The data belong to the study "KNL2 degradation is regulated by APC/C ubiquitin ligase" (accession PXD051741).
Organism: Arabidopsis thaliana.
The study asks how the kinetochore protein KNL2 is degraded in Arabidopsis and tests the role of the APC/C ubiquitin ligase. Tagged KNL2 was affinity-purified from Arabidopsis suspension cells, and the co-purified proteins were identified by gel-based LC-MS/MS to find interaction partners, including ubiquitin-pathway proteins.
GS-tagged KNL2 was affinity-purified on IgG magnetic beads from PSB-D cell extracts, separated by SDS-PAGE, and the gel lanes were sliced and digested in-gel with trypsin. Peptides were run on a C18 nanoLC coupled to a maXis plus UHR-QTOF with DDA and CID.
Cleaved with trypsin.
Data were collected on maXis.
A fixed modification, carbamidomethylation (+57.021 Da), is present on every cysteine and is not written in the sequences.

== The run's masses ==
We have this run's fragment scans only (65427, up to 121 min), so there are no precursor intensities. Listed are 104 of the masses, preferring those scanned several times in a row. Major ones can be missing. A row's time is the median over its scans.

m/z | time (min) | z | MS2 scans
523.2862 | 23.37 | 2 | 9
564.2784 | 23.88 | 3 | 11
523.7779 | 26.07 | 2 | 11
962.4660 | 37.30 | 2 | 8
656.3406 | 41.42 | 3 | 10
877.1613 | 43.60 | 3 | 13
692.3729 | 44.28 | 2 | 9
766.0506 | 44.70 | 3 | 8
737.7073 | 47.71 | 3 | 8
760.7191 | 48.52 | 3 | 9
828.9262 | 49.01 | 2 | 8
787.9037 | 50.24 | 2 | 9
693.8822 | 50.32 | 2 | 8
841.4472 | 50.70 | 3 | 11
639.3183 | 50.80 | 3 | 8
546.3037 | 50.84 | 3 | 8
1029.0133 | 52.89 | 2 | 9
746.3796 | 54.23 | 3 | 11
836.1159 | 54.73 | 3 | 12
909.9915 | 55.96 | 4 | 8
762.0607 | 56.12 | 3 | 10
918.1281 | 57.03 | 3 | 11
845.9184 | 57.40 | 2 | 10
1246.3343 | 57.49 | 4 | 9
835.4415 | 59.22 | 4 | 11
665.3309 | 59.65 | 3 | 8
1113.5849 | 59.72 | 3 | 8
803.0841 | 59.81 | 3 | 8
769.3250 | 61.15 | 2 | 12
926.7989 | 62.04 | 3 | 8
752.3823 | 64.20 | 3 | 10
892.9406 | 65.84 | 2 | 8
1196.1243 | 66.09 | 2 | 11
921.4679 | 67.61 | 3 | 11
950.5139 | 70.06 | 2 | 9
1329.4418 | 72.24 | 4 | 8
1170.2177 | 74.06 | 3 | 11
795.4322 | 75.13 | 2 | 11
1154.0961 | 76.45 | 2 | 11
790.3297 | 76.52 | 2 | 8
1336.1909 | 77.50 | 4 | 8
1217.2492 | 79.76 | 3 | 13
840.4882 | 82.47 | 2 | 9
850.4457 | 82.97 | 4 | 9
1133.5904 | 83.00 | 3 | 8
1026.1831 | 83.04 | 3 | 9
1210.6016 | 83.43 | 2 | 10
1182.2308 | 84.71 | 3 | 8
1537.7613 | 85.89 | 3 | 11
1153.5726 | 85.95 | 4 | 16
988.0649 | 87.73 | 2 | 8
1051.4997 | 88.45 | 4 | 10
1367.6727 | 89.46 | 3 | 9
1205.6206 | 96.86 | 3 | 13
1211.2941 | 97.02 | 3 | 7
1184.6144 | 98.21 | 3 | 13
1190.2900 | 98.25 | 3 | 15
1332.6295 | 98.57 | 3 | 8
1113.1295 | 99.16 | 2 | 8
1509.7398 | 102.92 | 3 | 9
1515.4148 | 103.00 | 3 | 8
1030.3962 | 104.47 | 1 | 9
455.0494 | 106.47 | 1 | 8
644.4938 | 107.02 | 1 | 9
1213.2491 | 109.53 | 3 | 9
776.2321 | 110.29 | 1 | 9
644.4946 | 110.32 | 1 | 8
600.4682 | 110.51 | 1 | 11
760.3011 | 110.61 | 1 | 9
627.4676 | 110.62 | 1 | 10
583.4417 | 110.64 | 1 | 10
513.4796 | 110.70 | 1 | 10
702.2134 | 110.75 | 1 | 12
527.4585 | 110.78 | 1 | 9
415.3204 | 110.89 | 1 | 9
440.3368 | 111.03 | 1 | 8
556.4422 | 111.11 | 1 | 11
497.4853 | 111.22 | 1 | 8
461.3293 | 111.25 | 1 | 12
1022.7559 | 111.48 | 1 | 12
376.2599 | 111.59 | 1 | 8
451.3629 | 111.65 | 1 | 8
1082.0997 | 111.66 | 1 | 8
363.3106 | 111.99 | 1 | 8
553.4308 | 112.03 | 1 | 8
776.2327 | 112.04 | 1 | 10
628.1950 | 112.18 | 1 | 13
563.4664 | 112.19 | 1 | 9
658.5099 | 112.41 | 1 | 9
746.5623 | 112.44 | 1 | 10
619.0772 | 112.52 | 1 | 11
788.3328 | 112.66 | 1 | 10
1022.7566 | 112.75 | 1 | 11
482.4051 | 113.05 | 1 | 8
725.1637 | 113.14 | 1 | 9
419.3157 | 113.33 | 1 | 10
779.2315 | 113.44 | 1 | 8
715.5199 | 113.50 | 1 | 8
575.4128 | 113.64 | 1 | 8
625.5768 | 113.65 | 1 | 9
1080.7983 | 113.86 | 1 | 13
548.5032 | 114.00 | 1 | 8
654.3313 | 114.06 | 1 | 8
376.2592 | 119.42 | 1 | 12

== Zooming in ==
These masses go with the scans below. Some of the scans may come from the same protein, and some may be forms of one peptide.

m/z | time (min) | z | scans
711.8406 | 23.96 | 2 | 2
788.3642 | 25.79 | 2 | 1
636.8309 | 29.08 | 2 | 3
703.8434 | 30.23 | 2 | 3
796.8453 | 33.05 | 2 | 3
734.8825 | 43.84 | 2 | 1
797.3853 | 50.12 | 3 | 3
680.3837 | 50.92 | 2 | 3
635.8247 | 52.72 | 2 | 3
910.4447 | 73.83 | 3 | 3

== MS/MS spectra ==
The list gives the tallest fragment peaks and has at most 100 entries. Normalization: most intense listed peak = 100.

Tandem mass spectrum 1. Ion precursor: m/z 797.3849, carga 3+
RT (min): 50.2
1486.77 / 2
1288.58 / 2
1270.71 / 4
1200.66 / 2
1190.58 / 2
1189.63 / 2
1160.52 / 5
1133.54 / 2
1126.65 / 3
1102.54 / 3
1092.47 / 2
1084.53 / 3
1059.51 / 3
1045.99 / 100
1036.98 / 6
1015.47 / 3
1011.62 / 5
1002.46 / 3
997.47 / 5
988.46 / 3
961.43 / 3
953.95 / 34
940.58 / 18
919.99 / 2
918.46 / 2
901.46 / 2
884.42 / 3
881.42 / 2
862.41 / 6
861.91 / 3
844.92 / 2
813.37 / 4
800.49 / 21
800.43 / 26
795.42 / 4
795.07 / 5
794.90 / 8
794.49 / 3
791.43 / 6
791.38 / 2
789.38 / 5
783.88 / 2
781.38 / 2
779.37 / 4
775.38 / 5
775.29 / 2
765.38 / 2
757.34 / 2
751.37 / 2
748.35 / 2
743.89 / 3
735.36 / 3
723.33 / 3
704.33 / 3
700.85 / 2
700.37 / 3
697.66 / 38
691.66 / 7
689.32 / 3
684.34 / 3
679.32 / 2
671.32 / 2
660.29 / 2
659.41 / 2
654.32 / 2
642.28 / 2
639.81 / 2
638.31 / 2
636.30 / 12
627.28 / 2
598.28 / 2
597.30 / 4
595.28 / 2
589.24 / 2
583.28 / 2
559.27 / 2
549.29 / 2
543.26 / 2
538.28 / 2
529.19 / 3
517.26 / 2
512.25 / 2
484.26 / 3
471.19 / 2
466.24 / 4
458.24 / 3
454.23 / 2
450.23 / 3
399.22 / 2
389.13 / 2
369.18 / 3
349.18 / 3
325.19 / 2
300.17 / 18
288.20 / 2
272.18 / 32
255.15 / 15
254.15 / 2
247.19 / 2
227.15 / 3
Proposed peptides:
- WLPSPSPLSHQFEAESFTSSR | firm
Source protein: hypothetical protein (AT9943_LOCUS6872, A0A7G2E8V0)
Assigned peaks:
* 1045.99 = y19(2+)
* 697.66 = y19(3+)
* 953.95 = y17(2+)
* 272.18 = a2
* 300.17 = b2
* 862.41 = y15(2+) isotope
* 1036.98 = y19-H2O(2+)
* 997.47 = y18(2+)
* 1160.52 = y10
* 789.38 = b14(2+)
* 813.37 = y7
* 597.30 = y5
* 466.24 = b4-H2O
* 861.91 = y15(2+)
* 684.34 = y6
* 450.23 = y4
* 735.36 = y20(3+)
* 884.42 = y8
* 484.26 = b4
* 349.18 = y3
* 988.46 = y18-H2O(2+)
* 704.33 = y12-H2O(2+)
* 1102.54 = y20(2+)
* 791.38 = prec-H2O(3+)
* 1288.58 = y11
* 765.38 = b7
* 844.92 = b15-H2O(2+)

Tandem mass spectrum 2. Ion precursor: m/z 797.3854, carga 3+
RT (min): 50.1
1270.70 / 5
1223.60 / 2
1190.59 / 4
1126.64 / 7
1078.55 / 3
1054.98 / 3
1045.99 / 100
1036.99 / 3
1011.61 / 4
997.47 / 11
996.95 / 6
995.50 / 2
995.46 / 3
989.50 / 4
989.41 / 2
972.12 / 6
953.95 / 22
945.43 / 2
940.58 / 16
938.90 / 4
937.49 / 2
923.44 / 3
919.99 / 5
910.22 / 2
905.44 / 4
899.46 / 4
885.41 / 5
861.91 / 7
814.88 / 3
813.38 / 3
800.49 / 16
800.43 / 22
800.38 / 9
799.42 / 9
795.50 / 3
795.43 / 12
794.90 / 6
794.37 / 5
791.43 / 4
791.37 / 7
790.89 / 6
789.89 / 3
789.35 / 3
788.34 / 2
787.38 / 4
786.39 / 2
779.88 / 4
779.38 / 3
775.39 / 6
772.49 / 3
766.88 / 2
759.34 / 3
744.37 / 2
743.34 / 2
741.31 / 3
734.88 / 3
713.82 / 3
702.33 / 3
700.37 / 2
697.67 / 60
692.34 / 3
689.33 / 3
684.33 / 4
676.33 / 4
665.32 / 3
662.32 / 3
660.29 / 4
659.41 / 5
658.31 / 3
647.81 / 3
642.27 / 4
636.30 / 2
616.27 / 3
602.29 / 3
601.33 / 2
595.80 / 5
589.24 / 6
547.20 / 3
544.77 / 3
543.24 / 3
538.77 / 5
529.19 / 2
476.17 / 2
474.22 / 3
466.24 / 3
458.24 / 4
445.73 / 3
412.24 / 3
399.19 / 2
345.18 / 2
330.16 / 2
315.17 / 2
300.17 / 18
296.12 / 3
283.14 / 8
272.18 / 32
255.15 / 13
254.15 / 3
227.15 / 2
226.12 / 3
The same precursor as scan 1 and at about the same time. The peaks in common include scan 1's b2, y6, y7, y15(2+), y17(2+), y18(2+), y19(2+) and y19(3+).
Proposed peptides:
- WLPSPSPLSHQFEAESFTSSR | good
Source protein: hypothetical protein (AT9943_LOCUS6872, A0A7G2E8V0)
Assigned peaks:
* 1045.99 = y19(2+)
* 697.67 = y19(3+)
* 272.18 = a2
* 953.95 = y17(2+)
* 300.17 = b2
* 997.47 = y18(2+)
* 791.37 = prec-H2O(3+)
* 861.91 = y15(2+)
* 905.44 = y16(2+)
* 684.33 = y6
* 813.38 = y7
* 1036.99 = y19-H2O(2+)
* 665.32 = y18(3+)
* 995.46 = y9-H2O
* 945.43 = y17-NH3(2+)

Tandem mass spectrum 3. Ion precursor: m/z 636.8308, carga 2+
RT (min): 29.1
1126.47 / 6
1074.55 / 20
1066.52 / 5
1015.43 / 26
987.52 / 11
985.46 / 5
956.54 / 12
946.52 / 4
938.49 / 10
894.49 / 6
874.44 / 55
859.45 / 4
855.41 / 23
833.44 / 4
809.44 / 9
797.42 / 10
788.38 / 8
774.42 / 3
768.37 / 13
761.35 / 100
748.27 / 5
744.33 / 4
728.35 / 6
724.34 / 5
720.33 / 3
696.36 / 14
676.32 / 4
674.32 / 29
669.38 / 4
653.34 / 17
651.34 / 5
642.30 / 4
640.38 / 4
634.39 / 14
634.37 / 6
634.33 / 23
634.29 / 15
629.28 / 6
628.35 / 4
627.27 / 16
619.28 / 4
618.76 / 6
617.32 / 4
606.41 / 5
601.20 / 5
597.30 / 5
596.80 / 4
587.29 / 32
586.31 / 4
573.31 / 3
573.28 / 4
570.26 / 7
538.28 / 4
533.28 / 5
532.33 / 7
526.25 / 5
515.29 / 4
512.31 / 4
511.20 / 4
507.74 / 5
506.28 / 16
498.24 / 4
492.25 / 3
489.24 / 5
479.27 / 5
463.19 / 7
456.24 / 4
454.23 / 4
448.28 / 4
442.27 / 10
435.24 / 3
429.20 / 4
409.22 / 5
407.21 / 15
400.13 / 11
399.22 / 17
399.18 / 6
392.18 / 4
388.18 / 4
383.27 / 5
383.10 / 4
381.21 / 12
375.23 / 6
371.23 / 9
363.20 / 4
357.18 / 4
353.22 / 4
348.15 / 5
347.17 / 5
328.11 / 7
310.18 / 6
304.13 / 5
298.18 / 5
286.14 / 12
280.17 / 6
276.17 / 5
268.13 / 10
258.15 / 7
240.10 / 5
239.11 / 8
Proposed peptides:
- TPSLLSSPGNSGR | firm
Source protein: hypothetical protein (AT9943_LOCUS6872, A0A7G2E8V0)
Assigned peaks:
* 761.35 = y8
* 874.44 = y9
* 587.29 = y6
* 674.32 = y7
* 1074.55 = y11
* 399.22 = b4
* 286.14 = b3
* 381.21 = b4-H2O
* 987.52 = y10
* 268.13 = b3-H2O
* 371.23 = a4
* 570.26 = y6-NH3
* 258.15 = a3
* 280.17 = PSL-H2O internal
* 298.18 = PSL internal
* 744.33 = y8-NH3
* 512.31 = b5
* 586.31 = y12(2+)

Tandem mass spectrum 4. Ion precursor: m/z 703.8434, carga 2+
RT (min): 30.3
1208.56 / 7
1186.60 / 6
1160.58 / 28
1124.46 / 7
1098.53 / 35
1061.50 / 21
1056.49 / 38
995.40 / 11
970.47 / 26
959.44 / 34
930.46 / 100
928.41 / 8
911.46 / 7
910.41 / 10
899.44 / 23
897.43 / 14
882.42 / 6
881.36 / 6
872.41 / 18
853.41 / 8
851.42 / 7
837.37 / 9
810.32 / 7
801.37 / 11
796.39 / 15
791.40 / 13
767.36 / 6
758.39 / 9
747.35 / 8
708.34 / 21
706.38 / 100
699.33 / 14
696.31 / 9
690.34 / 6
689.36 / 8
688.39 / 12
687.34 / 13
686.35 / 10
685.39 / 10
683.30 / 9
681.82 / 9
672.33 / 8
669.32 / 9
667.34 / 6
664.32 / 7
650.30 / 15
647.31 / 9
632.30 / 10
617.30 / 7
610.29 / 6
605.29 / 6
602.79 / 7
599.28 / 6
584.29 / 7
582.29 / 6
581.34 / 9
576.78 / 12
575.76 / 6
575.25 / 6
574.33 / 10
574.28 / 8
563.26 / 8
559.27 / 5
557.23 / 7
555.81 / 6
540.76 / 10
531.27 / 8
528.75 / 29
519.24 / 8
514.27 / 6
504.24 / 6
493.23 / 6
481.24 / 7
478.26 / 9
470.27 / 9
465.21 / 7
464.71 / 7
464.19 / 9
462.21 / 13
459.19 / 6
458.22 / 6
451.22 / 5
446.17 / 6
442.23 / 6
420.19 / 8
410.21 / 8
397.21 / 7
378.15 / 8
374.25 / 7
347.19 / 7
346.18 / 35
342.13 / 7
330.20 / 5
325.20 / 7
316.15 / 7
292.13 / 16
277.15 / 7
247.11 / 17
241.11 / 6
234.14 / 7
Proposed peptides:
- VM[Oxidation]VMPSGDQGTIR | firm
Source protein: Tr-type G domain-containing protein (AXX17_At5g10290, A0A178UR52)
Assigned peaks:
* 930.46 = y9
* 346.18 = b3
* 1160.58 = y11
* 1061.50 = y10
* 247.11 = b2
* 574.33 = y5
* 672.33 = y6-NH3
* 689.36 = y6
* 574.28 = b5

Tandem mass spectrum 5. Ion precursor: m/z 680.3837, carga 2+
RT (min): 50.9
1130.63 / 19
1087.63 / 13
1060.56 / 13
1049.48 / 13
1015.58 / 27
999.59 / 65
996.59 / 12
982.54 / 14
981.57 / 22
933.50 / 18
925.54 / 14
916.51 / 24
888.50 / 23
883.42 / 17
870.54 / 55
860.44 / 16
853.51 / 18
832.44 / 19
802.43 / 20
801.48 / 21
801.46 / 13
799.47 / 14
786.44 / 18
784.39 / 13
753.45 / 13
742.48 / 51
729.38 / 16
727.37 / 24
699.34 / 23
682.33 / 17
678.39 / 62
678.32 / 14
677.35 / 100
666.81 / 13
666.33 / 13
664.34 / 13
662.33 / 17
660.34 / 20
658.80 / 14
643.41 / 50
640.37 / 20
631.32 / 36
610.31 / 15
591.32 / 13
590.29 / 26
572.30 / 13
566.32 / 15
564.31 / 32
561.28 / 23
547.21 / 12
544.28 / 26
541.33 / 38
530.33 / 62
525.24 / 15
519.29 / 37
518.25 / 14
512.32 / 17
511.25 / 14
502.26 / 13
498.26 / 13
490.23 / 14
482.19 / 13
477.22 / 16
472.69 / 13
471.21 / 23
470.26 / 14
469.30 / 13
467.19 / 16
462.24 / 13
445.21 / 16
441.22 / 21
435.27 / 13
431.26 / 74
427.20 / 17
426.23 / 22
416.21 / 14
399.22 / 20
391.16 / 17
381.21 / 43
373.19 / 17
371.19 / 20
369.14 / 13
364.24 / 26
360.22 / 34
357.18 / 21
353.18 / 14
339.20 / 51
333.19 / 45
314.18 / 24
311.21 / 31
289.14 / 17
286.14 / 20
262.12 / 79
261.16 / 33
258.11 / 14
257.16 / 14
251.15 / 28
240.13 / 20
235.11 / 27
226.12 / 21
Proposed peptides:
- GFGVEQVIVAVNK | firm
Source protein: Tr-type G domain-containing protein (AXX17_At5g10290, A0A178UR52)
Assigned peaks:
* 262.12 = b3
* 431.26 = y4
* 999.59 = y9
* 530.33 = y5
* 870.54 = y8
* 742.48 = y7
* 643.41 = y6
* 360.22 = y3
* 261.16 = y2
* 699.34 = b7-H2O
* 981.57 = y9-H2O
* 357.18 = VEQ internal
* 286.14 = GVE internal
* 853.51 = y8-NH3
* 982.54 = b10-H2O
* 490.23 = b5
* 470.26 = EQVI internal
* 462.24 = a5

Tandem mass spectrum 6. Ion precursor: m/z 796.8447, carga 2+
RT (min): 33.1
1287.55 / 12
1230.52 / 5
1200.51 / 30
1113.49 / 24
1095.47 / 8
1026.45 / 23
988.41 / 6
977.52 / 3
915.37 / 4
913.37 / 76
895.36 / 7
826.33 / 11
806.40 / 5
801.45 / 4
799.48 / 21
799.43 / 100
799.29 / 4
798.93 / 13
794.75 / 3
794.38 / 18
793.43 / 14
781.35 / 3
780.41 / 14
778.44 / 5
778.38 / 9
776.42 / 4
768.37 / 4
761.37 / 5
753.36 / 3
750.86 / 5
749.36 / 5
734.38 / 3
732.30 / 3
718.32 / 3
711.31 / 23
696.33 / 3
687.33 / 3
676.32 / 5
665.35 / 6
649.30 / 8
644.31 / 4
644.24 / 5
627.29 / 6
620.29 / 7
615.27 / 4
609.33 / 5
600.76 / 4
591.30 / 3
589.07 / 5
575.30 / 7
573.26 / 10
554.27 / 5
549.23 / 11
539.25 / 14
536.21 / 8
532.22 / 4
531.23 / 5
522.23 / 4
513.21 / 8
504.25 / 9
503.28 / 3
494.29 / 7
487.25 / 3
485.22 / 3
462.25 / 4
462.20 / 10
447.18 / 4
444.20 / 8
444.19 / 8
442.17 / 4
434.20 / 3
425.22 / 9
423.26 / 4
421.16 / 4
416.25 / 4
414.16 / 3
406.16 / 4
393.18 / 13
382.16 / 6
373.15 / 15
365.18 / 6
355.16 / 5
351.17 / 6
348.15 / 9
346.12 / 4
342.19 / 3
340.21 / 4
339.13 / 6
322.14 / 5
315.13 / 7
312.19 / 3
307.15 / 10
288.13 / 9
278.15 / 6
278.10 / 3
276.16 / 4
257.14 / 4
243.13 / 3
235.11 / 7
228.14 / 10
Proposed peptides:
- ASFSSSLSDGDNSYR | firm
Source protein: hypothetical protein (AT9943_LOCUS6872, A0A7G2E8V0)
Assigned peaks:
* 913.37 = y8
* 1200.51 = y11
* 1113.49 = y10
* 1026.45 = y9
* 711.31 = y6
* 539.25 = y4
* 393.18 = b4
* 1287.55 = y12
* 826.33 = y7
* 549.23 = b6-H2O
* 462.20 = b5-H2O
* 288.13 = b3-H2O
* 425.22 = y3
* 1095.47 = y10-H2O
* 895.36 = y8-H2O
* 278.15 = a3
* 365.18 = a4
* 522.23 = y4-NH3
* 600.76 = y11(2+)

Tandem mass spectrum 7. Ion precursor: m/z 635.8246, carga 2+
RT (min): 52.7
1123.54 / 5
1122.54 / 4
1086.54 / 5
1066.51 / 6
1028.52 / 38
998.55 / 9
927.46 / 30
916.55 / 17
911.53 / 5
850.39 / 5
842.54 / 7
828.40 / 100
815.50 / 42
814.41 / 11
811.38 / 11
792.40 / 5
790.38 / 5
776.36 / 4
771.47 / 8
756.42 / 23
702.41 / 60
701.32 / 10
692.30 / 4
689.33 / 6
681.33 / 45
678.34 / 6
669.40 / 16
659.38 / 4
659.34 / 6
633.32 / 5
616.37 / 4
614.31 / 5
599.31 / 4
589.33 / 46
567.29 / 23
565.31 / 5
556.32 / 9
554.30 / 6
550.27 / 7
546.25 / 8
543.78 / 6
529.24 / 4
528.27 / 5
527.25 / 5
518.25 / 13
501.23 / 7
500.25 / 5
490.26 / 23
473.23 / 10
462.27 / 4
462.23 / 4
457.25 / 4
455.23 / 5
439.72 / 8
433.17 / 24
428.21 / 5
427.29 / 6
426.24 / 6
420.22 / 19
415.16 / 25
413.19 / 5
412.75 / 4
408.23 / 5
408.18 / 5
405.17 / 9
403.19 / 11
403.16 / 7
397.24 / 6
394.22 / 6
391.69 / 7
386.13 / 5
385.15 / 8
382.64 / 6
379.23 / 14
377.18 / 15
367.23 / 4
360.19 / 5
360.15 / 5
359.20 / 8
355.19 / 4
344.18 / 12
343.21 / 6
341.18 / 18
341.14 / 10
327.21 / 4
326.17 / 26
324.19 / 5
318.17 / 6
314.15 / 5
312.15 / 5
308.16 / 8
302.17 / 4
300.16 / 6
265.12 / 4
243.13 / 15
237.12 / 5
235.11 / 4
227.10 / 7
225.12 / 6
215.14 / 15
Proposed peptides:
- ELTVFNFSTGR | firm
Source protein: hypothetical protein (AT9943_LOCUS6872, A0A7G2E8V0)
Assigned peaks:
* 828.40 = y7
* 681.33 = y6
* 1028.52 = y9
* 927.46 = y8
* 326.17 = b3-H2O
* 567.29 = y5
* 420.22 = y4
* 215.14 = a2
* 243.13 = b2
* 403.19 = y4-NH3
* 811.38 = y7-NH3
* 225.12 = b2-H2O
* 462.23 = TVFN internal

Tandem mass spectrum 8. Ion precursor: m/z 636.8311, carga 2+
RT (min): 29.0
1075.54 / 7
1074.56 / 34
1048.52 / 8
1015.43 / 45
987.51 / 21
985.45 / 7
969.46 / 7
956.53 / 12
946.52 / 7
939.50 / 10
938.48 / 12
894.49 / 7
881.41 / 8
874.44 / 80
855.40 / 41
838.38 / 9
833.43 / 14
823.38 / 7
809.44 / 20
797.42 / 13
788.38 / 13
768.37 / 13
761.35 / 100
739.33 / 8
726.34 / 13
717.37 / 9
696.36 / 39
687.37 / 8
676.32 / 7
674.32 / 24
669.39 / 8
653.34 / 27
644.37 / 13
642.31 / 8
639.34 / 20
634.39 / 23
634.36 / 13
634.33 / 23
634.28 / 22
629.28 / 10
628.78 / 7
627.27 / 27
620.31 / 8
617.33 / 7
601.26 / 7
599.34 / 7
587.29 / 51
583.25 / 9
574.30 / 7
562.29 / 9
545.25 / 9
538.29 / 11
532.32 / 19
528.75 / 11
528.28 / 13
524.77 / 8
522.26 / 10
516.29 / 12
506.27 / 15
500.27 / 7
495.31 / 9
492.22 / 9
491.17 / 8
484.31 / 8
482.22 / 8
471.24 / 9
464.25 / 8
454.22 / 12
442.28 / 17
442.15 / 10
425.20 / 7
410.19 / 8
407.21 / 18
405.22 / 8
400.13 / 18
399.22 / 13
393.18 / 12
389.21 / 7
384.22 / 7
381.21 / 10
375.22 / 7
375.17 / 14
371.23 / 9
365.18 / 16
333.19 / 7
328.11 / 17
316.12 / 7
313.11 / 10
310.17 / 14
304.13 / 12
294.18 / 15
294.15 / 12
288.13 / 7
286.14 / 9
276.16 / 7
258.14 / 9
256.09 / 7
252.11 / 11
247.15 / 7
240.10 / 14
The same precursor as scan 3 and at about the same time. Shared peaks include scan 3's b3, b4, y6, y7, y8, y9, y10 and y11.
Proposed peptides:
- TPSLLSSPGNSGR | firm
Source protein: hypothetical protein (AT9943_LOCUS6872, A0A7G2E8V0)
Assigned peaks:
* 761.35 = y8
* 874.44 = y9
* 587.29 = y6
* 1074.56 = y11
* 674.32 = y7
* 987.51 = y10
* 399.22 = b4
* 294.15 = y6(2+)
* 381.21 = b4-H2O
* 286.14 = b3
* 371.23 = a4
* 258.14 = a3
* 599.34 = b6

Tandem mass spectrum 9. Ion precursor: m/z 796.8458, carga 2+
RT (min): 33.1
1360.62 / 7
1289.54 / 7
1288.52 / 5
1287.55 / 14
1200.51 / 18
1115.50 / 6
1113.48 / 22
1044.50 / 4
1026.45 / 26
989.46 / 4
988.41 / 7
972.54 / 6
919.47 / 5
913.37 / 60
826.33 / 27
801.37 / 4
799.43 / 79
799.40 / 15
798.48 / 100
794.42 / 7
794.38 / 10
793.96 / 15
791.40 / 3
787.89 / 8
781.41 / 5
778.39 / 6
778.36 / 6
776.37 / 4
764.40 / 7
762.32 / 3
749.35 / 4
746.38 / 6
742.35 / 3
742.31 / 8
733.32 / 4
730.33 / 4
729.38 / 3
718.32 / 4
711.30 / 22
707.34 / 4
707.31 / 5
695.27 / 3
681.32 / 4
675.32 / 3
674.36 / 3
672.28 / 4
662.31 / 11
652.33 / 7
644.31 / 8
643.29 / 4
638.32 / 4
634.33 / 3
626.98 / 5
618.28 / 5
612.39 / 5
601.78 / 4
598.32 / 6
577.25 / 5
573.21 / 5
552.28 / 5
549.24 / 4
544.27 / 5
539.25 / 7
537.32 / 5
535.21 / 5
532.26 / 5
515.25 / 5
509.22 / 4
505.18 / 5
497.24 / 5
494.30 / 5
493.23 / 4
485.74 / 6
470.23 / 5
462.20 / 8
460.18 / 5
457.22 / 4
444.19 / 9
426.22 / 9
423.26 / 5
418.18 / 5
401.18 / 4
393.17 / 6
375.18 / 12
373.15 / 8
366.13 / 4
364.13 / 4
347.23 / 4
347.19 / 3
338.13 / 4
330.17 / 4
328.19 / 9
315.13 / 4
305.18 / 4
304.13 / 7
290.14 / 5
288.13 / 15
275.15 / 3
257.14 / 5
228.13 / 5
Same precursor as scan 6 and at about the same time. The peaks in common include that scan's y4, y6, y7, y8, y9, y10, y11 and y12.
Proposed peptides:
- ASFSSSLSDGDNSYR | firm
Source protein: hypothetical protein (AT9943_LOCUS6872, A0A7G2E8V0)
Assigned peaks:
* 913.37 = y8
* 826.33 = y7
* 1026.45 = y9
* 711.30 = y6
* 1113.48 = y10
* 1200.51 = y11
* 288.13 = b3-H2O
* 1287.55 = y12
* 662.31 = b7-H2O
* 462.20 = b5-H2O
* 539.25 = y4
* 393.17 = b4
* 549.24 = b6-H2O
* 749.35 = b8-H2O

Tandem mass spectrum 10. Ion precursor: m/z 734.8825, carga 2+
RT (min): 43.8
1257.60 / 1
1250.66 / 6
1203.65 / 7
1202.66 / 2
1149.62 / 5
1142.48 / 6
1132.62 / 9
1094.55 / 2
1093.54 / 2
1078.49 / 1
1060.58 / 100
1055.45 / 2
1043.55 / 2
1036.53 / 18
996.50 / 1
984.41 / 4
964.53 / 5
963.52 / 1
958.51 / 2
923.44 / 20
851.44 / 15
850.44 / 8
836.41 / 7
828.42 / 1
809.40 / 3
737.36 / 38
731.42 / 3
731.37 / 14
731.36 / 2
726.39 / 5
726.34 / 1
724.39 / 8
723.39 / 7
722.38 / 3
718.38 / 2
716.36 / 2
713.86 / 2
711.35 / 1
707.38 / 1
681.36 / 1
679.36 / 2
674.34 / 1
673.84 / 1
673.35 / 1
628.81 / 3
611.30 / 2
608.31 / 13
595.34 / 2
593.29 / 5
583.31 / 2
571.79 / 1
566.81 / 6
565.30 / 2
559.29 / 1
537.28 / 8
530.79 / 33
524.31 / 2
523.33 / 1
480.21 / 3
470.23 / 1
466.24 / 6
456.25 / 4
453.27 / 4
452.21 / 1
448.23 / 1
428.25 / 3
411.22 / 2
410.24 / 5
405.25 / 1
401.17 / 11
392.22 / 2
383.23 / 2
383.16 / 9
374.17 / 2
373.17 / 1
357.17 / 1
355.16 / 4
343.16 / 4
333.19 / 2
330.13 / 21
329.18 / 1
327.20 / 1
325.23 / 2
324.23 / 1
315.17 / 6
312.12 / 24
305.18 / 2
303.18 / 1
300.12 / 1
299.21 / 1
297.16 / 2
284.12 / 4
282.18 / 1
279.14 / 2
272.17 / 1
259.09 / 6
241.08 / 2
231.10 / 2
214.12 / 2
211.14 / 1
Proposed peptides:
- VIYGISPQYCIR | good
Source protein: hypothetical protein (AT9943_LOCUS6872, A0A7G2E8V0)
Assigned peaks:
* 923.44 = y7
* 1036.53 = y8
* 836.41 = y6
* 593.29 = y4-H2O
* 628.81 = y10(2+)
* 611.30 = y4
* 1094.55 = y9 isotope
* 1093.54 = y9
* 448.23 = y3

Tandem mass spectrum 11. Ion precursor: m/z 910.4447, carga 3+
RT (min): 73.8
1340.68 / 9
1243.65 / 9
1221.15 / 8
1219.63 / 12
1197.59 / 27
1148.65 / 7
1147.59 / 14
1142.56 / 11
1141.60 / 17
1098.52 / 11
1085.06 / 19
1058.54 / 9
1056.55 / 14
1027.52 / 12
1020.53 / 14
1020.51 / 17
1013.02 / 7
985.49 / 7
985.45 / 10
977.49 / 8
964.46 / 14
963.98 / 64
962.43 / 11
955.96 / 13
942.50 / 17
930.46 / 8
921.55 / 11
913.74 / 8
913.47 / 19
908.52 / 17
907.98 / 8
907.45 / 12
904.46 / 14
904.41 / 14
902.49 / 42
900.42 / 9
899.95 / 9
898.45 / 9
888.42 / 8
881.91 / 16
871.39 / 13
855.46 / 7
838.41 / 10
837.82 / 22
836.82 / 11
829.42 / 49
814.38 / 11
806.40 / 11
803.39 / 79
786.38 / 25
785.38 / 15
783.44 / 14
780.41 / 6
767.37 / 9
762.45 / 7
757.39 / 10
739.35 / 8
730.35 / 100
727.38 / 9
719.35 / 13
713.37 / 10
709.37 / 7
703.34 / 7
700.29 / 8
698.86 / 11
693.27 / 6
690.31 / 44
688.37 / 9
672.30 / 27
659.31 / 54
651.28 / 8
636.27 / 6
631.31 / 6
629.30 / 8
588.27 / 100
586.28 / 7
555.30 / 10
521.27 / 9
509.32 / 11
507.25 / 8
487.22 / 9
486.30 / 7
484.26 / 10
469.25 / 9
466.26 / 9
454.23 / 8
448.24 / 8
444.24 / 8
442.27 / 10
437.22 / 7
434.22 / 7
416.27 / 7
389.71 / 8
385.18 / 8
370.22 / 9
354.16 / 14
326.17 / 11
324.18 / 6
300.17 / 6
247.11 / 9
Proposed peptides:
- DSSLTWIPLSAMENQNLVAAPSDNR | good
Source protein: Tr-type G domain-containing protein (AXX17_At5g10290, A0A178UR52)
Assigned peaks:
* 588.27 = y5
* 730.35 = y7
* 803.39 = b7
* 963.98 = y18(2+)
* 659.31 = y6
* 829.42 = y8
* 690.31 = b6
* 672.30 = b6-H2O
* 1020.51 = y19(2+)
* 942.50 = y9
* 785.38 = b7-H2O
* 1056.55 = y10
* 629.30 = PLSAME internal
* 385.18 = b4-H2O
* 300.17 = WI internal

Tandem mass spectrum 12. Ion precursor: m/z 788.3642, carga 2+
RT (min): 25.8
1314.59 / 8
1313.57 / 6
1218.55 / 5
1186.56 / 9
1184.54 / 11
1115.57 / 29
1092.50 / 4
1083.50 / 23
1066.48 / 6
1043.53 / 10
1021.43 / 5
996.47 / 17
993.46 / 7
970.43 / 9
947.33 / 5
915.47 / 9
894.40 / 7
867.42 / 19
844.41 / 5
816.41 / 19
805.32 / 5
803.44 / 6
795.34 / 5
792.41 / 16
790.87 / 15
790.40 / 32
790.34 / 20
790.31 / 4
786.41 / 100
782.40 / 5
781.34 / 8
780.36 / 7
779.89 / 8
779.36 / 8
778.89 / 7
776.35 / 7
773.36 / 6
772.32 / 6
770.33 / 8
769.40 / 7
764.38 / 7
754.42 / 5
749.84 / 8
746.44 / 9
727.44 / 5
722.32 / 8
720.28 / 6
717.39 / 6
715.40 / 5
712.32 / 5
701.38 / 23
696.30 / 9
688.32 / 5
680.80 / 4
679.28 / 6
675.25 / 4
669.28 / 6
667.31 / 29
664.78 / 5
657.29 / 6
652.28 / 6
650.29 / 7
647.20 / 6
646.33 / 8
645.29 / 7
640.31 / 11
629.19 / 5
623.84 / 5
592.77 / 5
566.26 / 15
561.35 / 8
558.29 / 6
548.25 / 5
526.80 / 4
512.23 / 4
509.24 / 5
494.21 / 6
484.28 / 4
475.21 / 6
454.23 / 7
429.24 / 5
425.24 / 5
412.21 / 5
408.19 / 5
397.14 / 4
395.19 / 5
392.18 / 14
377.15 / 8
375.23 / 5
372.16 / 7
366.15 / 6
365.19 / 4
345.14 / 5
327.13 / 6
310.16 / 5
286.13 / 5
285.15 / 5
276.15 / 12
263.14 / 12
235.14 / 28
Proposed peptides:
- YVETSESLTGTM[Oxidation]NK | firm
Source protein: Tr-type G domain-containing protein (AXX17_At5g10290, A0A178UR52)
Assigned peaks:
* 667.31 = y6
* 235.14 = a2
* 1083.50 = y10
* 867.42 = y8
* 996.47 = y9
* 566.26 = y5
* 392.18 = b3
* 263.14 = b2
* 1184.54 = y11
* 779.36 = prec-H2O(2+)
* 1314.59 = y12 isotope
* 650.29 = y6-NH3
* 1313.57 = y12
* 657.29 = y12(2+)
* 475.21 = b4-H2O
* 1066.48 = y10-NH3
* 548.25 = y5-H2O
* 408.19 = y3
* 509.24 = y4
* 592.77 = y11(2+)

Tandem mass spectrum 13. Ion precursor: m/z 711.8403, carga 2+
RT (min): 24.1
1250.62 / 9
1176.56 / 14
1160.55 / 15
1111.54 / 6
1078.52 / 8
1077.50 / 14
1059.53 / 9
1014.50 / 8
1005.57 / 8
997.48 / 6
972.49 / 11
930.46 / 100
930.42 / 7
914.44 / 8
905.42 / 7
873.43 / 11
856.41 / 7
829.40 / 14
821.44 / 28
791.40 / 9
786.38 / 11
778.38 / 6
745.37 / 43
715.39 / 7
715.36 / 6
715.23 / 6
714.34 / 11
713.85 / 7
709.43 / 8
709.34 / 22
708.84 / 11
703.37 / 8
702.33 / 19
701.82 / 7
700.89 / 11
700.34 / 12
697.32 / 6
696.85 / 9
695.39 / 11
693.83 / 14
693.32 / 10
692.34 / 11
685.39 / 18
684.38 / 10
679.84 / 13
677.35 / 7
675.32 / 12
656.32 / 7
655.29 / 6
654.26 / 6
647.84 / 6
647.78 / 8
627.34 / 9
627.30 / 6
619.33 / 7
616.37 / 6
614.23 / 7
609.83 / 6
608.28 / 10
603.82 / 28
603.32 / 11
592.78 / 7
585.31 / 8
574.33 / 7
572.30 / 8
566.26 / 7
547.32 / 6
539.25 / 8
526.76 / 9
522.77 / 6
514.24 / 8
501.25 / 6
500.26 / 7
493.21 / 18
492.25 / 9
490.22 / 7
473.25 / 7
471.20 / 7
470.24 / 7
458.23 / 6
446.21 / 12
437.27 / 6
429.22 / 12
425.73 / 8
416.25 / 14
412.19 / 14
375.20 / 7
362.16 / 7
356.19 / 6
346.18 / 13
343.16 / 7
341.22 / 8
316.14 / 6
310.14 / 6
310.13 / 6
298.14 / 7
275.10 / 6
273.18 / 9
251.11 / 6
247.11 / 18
Relative to scan 4, the neutral mass is about 15.99 Da heavier. Shared peaks include that scan's b2, b3, y5 and y9. Moved by the same mass: that scan's y10 to 1077.50, y11 to 1176.56.
Proposed peptides:
- VM[Oxidation]VM[Oxidation]PSGDQGTIR | good
Source protein: Tr-type G domain-containing protein (AXX17_At5g10290, A0A178UR52)
Assigned peaks:
* 930.46 = y9
* 247.11 = b2
* 493.21 = b4
* 1176.56 = y11
* 1077.50 = y10
* 346.18 = b3
* 679.84 = prec-CH4SO(2+)
* 539.25 = y10(2+)
* 574.33 = y5

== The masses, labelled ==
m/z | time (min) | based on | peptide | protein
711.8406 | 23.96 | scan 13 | VM[Oxidation]VM[Oxidation]PSGDQGTIR | Tr-type G domain-containing protein (A0A178UR52)
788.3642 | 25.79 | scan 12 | YVETSESLTGTM[Oxidation]NK | Tr-type G domain-containing protein (A0A178UR52)
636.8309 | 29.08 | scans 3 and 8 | TPSLLSSPGNSGR | hypothetical protein (A0A7G2E8V0)
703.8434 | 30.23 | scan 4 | VM[Oxidation]VMPSGDQGTIR | Tr-type G domain-containing protein (A0A178UR52)
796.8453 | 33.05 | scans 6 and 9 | ASFSSSLSDGDNSYR | hypothetical protein (A0A7G2E8V0)
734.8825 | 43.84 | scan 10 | VIYGISPQYCIR | hypothetical protein (A0A7G2E8V0)
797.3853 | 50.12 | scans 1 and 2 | WLPSPSPLSHQFEAESFTSSR | hypothetical protein (A0A7G2E8V0)
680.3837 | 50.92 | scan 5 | GFGVEQVIVAVNK | Tr-type G domain-containing protein (A0A178UR52)
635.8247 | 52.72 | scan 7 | ELTVFNFSTGR | hypothetical protein (A0A7G2E8V0)
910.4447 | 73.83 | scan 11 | DSSLTWIPLSAMENQNLVAAPSDNR | Tr-type G domain-containing protein (A0A178UR52)

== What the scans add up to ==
- Scans 1, 2, 3, 6, 7, 8, 9 and 10: 5 peptides of hypothetical protein (AT9943_LOCUS6872, A0A7G2E8V0). These scans cover residues 91-124, 137-151, 253-264 and 281-291 of its 482 residues.
- Scans 4, 5, 11, 12 and 13: 4 peptides of Tr-type G domain-containing protein (AXX17_At5g10290, A0A178UR52). These scans cover residues 256-269, 446-458, 487-511 and 572-584 of its 738 residues.